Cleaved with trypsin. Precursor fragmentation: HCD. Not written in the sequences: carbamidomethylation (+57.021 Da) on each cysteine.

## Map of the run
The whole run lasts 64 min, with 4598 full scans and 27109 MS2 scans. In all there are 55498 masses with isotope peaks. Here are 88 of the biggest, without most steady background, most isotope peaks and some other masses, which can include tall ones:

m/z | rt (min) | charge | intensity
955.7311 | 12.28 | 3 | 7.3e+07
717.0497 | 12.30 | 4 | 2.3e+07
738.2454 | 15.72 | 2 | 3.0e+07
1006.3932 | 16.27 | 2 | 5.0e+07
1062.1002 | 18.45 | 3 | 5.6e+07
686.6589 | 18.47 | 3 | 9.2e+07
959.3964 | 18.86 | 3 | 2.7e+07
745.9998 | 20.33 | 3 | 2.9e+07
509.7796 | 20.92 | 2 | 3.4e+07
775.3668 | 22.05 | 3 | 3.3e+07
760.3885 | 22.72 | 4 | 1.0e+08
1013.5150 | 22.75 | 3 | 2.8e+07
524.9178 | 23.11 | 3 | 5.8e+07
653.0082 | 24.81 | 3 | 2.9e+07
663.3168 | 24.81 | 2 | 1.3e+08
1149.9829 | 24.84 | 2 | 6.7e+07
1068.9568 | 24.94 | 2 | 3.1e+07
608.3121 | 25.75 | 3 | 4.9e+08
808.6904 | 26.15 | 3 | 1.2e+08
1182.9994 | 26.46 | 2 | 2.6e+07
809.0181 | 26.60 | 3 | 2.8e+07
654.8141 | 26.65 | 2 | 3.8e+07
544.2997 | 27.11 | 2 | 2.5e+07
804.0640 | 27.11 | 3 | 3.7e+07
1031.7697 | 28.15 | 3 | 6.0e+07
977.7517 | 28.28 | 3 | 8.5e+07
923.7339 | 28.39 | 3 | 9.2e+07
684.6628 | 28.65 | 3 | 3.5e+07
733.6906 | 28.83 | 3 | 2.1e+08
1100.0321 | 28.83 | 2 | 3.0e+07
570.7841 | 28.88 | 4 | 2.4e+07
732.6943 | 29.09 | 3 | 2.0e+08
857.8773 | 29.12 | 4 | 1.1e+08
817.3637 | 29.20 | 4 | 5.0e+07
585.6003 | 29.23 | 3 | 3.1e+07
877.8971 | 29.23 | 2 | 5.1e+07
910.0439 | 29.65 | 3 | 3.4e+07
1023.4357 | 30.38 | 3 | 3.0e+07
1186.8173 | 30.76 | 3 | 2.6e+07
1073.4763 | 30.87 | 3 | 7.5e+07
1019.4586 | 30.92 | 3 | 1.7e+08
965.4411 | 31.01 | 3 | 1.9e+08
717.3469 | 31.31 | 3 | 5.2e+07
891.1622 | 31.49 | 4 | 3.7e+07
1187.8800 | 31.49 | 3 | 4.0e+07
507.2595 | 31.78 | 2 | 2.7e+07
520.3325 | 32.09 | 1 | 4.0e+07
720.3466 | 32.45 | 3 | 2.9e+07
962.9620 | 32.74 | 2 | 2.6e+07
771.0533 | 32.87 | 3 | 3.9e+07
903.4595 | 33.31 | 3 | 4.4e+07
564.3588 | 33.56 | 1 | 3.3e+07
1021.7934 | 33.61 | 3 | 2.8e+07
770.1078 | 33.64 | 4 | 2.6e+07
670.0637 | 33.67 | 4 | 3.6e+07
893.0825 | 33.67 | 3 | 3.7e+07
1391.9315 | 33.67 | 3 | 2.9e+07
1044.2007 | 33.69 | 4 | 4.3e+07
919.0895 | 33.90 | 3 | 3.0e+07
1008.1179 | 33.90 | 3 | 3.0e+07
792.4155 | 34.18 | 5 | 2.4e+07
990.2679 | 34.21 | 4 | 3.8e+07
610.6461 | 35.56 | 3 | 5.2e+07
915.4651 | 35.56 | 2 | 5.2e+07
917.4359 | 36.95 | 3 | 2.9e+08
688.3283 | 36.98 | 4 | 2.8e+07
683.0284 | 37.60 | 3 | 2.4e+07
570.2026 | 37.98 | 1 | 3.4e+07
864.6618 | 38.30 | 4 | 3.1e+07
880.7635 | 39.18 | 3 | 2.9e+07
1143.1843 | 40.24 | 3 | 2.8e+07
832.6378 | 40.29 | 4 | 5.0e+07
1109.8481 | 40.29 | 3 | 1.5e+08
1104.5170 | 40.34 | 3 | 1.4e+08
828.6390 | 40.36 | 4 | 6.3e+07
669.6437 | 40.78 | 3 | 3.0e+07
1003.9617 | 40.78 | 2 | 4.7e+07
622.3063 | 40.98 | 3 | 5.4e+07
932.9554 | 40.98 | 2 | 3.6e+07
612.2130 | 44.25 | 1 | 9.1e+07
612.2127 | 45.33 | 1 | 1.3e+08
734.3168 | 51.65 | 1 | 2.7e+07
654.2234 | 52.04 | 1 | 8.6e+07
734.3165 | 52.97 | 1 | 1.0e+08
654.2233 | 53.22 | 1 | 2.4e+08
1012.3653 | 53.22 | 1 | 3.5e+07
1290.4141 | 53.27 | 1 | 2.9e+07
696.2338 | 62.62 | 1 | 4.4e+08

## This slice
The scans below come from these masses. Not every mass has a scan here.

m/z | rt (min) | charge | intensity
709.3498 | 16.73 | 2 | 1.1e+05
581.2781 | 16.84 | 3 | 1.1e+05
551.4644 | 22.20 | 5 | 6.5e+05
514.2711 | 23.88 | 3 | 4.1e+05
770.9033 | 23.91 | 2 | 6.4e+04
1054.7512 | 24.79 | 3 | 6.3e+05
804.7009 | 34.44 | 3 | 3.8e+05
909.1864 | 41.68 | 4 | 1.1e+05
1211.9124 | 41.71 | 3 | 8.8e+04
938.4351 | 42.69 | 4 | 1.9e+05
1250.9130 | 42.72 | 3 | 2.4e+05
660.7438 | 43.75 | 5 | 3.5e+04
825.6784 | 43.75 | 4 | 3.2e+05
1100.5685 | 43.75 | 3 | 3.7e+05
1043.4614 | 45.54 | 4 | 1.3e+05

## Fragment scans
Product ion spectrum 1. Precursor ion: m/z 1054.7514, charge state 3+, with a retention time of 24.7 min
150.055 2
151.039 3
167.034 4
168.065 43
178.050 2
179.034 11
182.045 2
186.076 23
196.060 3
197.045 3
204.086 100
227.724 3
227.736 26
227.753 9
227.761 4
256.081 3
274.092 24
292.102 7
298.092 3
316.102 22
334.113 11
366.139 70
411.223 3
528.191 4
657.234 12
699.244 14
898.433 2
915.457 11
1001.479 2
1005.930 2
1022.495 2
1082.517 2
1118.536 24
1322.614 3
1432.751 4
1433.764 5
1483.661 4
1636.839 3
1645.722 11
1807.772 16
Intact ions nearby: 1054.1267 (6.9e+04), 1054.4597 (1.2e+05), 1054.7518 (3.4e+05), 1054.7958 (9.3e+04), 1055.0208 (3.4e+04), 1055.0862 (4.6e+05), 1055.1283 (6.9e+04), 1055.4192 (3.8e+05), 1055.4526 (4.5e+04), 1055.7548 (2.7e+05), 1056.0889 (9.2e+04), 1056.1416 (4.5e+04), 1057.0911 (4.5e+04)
Annotation: nothing assigned
Proposed sequence: unassigned

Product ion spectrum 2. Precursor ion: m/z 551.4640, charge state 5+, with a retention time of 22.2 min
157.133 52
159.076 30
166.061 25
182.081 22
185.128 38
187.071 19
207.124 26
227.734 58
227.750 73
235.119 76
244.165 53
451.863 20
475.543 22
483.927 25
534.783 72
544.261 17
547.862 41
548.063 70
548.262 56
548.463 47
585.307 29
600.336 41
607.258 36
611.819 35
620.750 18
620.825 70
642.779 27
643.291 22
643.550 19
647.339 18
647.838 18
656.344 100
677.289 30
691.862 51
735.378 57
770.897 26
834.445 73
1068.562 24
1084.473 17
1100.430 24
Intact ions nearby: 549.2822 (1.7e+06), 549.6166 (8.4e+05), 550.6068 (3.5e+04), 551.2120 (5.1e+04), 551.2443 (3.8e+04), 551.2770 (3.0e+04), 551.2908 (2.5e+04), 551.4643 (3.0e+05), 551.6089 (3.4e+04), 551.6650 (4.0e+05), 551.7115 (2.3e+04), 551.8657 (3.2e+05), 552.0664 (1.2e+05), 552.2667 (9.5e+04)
Annotation:
157.133 → a2
159.076 → internal AS
185.128 → b2
187.071 → internal GE
207.124 → internal PH-CO
235.119 → internal PH
244.165 → y2
534.783 → y10 2+
547.862 → parent-H2O 5+
548.063 → parent-NH3 5+
548.262 → parent-NH3 5+ isotope
548.463 → parent-NH3 5+ 2nd isotope
585.307 → y11 2+
600.336 → y6
607.258 → b11 2+
611.819 → y12-H2O 2+
620.825 → y12 2+
642.779 → b12 2+
656.344 → y13 2+
677.289 → b13-H2O 2+
691.862 → y14 2+
735.378 → y15 2+
770.897 → y16 2+
834.445 → y8
1068.562 → y10
1084.473 → b10
Proposed sequence: IATIHECDSGEASAAATPHPHPASTPK (0.90)

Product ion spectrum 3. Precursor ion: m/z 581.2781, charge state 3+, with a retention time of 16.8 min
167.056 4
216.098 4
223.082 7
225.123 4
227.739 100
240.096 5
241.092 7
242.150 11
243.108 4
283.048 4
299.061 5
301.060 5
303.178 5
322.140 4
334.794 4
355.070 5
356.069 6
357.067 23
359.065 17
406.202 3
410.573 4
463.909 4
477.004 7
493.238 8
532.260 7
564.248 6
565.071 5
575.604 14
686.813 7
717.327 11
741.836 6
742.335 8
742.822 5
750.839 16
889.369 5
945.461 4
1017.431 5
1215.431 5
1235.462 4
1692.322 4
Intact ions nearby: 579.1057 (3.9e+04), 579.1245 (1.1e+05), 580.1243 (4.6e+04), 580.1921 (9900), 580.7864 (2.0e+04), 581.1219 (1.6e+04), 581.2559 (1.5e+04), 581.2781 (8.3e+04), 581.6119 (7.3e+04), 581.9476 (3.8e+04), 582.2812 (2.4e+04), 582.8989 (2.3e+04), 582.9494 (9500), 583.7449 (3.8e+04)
Annotation:
225.123 → b2-NH3
242.150 → b2
406.202 → y4
493.238 → y5
564.248 → y11-H2O 2+
575.604 → parent-NH3 3+
686.813 → y13 2+
717.327 → y7
741.836 → y14-H2O 2+
742.335 → y14-NH3 2+
750.839 → y14 2+
889.369 → y9
1017.431 → y10
Proposed sequence: LQQNLQQGN(deam)HSSGSSR (0.85); anything else (0.15)

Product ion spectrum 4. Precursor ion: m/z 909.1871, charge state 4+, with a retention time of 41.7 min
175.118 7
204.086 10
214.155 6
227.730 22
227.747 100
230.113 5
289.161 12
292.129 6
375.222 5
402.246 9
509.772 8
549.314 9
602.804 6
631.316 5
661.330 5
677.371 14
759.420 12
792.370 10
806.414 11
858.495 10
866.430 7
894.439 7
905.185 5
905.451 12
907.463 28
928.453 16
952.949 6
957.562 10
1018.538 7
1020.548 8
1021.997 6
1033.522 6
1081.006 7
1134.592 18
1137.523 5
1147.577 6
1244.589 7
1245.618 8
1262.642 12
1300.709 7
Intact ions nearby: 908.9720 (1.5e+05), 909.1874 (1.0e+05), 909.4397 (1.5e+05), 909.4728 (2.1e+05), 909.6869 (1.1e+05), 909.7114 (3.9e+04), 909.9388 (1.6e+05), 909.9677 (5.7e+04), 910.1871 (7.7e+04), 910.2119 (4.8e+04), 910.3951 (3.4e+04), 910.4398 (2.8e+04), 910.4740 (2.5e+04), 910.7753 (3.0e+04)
Annotation:
175.118 → y1
214.155 → a2
289.161 → y2
292.129 → internal YQ
402.246 → y3
549.314 → y4
661.330 → b5
677.371 → y5
792.370 → b6
806.414 → y6
894.439 → y15 2+
905.451 → b7
907.463 → y7
1018.538 → b8
1020.548 → y8
1134.592 → y9
1137.523 → y19 2+
1147.577 → b9
1244.589 → b11-NH3
1245.618 → y10-NH3
1262.642 → y10
Proposed sequence: QIYQQMLLEGGVNQEDGPDQQQNLTEQFLNR (0.98)
Probable co-eluting peptide: MSINAEDVVVGDLVEVK, charge 2, m/z 908.97; its peaks: y3 375.222, y7 759.420, y8 858.495, y9 957.562

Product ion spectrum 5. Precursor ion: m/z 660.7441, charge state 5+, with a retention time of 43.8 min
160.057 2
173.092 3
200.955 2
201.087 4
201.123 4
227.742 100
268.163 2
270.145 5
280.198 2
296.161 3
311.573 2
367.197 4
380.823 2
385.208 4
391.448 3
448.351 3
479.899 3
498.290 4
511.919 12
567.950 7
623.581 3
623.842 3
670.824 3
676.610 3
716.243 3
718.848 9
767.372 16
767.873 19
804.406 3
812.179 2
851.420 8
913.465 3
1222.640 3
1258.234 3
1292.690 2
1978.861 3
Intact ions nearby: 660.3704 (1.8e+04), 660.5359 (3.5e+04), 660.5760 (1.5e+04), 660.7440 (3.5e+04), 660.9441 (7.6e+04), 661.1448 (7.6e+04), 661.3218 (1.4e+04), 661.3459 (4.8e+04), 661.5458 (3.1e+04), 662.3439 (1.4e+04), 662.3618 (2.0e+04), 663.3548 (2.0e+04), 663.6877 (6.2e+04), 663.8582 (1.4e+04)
Annotation:
173.092 → a2
201.087 → b2
270.145 → internal TPA
296.161 → b3-H2O
367.197 → b4-H2O
385.208 → b4
498.290 → b5
511.919 → y13 3+
567.950 → y15 3+
718.848 → y12 2+
767.372 → y13 2+
767.873 → y13 2+ isotope
851.420 → y15 2+
913.465 → y7
Proposed sequence: EALAIIGDINTVTVSTPAPPPVDDSWLQHSR (0.60); anything else (0.40)

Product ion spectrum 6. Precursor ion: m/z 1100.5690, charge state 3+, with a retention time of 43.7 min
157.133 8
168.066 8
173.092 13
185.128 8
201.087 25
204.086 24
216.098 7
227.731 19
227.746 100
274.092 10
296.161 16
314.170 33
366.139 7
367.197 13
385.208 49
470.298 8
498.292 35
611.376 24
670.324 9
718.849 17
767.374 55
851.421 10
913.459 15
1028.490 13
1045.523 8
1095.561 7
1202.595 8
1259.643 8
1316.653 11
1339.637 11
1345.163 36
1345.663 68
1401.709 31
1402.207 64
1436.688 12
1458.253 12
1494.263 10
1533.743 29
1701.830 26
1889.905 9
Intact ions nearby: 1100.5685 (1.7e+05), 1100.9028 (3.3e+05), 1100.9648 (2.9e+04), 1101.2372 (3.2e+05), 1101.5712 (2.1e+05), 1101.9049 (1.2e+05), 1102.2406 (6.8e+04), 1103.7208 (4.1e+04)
Annotation:
157.133 → internal AL-CO
173.092 → a2
185.128 → internal AL
201.087 → b2
216.098 → internal NT
296.161 → b3-H2O
314.170 → b3
367.197 → b4-H2O
385.208 → b4
470.298 → a5
498.292 → b5
611.376 → b6
670.324 → y11 2+
718.849 → y12 2+
767.374 → y13 2+
851.421 → y15 2+
913.459 → y7
1028.490 → y8
1045.523 → y19 2+
1202.595 → y22 2+
1316.653 → y24 2+
1339.637 → y11
1345.163 → y25 2+
1345.663 → y25 2+ isotope
1401.709 → y26 2+
1402.207 → y26 2+ isotope
1436.688 → y12
1458.253 → y27 2+
1533.743 → y13
1701.830 → y15
1889.905 → y17
Proposed sequence: EALAIIGDINTVTVSTPAPPPVDDSWLQHSR (0.99)

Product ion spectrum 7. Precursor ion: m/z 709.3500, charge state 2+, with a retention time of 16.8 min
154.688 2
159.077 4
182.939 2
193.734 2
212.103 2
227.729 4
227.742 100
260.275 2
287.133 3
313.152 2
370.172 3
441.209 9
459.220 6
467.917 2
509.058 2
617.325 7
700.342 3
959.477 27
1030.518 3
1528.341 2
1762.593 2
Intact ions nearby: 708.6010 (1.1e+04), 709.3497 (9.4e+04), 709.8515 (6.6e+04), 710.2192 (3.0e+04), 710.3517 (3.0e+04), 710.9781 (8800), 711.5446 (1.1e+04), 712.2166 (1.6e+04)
Annotation:
159.077 → b2
287.133 → b3
370.172 → b4-H2O
441.209 → b5-H2O
459.220 → b5
617.325 → y6
700.342 → parent-H2O 2+
959.477 → y10
1030.518 → y11
Proposed sequence: SAQTAPSSAPSTGQK (0.90)

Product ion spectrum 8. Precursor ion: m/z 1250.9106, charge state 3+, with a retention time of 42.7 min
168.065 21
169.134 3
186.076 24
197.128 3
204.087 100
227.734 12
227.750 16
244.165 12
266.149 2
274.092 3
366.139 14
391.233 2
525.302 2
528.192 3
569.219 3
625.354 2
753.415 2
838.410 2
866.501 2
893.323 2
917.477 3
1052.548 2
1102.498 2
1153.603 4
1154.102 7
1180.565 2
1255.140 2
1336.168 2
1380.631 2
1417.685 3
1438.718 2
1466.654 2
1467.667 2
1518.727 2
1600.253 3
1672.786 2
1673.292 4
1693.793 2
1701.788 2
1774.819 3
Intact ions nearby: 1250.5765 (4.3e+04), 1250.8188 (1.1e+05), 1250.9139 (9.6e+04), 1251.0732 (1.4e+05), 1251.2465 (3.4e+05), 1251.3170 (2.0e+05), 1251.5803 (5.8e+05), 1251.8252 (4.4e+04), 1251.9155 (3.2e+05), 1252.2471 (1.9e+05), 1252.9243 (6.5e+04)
Annotation:
168.065 → ox HexNAc-2H2O
169.134 → internal PV-CO
186.076 → ox HexNAc-H2O
197.128 → internal PV
204.087 → ox HexNAc
244.165 → y2
366.139 → ox HexHexNAc
525.302 → internal PVSLQ
528.192 → ox Hex2HexNAc
625.354 → b6
753.415 → b7
866.501 → b8
1153.603 → Y1 2+
1154.102 → Y1 2+ isotope
1255.140 → Y2 2+
1336.168 → Y3 2+
Proposed sequence: LDPVSLQILQTWNTSYPK plus an N-glycan near 1648 Da; its composition is open (0.90)

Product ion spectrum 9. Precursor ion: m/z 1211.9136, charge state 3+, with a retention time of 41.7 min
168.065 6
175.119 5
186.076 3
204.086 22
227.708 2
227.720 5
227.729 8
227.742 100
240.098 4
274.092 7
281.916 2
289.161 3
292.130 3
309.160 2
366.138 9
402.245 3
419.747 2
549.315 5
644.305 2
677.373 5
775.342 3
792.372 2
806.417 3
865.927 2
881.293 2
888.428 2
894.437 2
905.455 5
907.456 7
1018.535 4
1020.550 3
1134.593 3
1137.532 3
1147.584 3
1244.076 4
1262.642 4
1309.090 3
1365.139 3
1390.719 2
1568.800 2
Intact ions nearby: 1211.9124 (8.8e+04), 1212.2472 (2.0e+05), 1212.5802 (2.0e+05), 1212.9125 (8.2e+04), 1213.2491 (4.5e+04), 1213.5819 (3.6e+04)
Same neutral mass as scan 4, at another charge and at about the same time. The peaks in common include that scan's y5, y6, y7, y8, y9, y10, y15 2+ and y19 2+.
Annotation:
175.119 → y1
289.161 → y2
402.245 → y3
549.315 → y4
644.305 → b5-NH3
677.373 → y5
775.342 → b6-NH3
792.372 → b6
806.417 → y6
865.927 → y14 2+
888.428 → b7-NH3
894.437 → y15 2+
905.455 → b7
907.456 → y7
1018.535 → b8
1020.550 → y8
1134.593 → y9
1137.532 → y19 2+
1147.584 → b9
1244.076 → y22 2+
1262.642 → y10
1365.139 → y24 2+
1390.719 → y11
Proposed sequence: QIYQQMLLEGGVNQEDGPDQQQNLTEQFLNR (0.99)

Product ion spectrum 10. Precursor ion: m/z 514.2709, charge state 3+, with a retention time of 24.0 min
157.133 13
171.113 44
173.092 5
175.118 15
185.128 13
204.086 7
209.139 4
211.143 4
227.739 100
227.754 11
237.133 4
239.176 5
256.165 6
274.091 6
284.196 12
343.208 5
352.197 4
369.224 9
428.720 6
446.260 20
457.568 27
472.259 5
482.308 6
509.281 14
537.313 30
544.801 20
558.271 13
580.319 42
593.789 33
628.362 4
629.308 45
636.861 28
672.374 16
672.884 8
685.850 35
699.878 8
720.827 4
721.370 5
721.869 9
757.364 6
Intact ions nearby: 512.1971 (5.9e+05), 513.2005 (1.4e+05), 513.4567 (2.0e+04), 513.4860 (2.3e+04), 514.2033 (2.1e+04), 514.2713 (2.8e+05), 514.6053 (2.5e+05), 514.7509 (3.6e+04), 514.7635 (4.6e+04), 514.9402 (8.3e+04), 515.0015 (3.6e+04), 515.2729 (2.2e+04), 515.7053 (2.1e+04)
Annotation:
157.133 → internal AL-CO
171.113 → b2
175.118 → y1
185.128 → internal AL
256.165 → internal ALA
284.196 → b3
343.208 → y3
446.260 → y8 2+
457.568 → y13 3+
509.281 → y10-H3PO4 2+
537.313 → y5
544.801 → y11-H3PO4 2+
558.271 → y10 2+
580.319 → y12-H3PO4 2+
593.789 → y11 2+
629.308 → y12 2+
636.861 → y13-H3PO4 2+
672.374 → y14-H3PO4 2+
685.850 → y13 2+
721.370 → y14 2+
Proposed sequence: VALAAGS(ph)PTRPPPAR (0.95)

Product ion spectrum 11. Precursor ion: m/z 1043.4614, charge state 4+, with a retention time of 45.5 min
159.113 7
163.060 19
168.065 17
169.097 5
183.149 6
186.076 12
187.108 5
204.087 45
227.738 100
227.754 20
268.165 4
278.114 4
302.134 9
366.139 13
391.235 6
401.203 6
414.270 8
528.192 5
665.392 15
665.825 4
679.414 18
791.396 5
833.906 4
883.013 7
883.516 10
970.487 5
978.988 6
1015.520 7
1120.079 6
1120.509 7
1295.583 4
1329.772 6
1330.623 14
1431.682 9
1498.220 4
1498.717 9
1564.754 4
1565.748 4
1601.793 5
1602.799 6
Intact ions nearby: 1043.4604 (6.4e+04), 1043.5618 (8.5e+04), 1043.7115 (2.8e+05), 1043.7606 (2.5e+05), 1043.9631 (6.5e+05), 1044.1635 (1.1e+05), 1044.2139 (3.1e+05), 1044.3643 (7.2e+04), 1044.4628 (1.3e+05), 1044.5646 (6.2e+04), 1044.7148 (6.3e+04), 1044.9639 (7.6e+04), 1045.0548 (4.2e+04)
Annotation: nothing assigned
Proposed sequence: unidentified

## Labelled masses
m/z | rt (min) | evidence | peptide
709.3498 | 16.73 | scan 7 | SAQTAPSSAPSTGQK
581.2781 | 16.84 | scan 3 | LQQNLQQGN(deam)HSSGSSR
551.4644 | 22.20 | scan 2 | IATIHECDSGEASAAATPHPHPASTPK
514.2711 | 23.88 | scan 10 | VALAAGS(ph)PTRPPPAR
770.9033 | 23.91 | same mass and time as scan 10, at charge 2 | VALAAGS(ph)PTRPPPAR
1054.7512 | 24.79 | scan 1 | unknown
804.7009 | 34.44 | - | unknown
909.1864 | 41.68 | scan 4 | QIYQQMLLEGGVNQEDGPDQQQNLTEQFLNR
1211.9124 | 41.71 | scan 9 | QIYQQMLLEGGVNQEDGPDQQQNLTEQFLNR
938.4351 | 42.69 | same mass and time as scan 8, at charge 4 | LDPVSLQILQTWNTSYPK plus an N-glycan near 1648 Da; its composition is open
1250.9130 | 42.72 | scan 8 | LDPVSLQILQTWNTSYPK with an N-glycan of about 1648 Da, composition not settled
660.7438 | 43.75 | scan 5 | EALAIIGDINTVTVSTPAPPPVDDSWLQHSR (uncertain)
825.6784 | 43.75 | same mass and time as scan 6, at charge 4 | EALAIIGDINTVTVSTPAPPPVDDSWLQHSR
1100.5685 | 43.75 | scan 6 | EALAIIGDINTVTVSTPAPPPVDDSWLQHSR
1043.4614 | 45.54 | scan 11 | unknown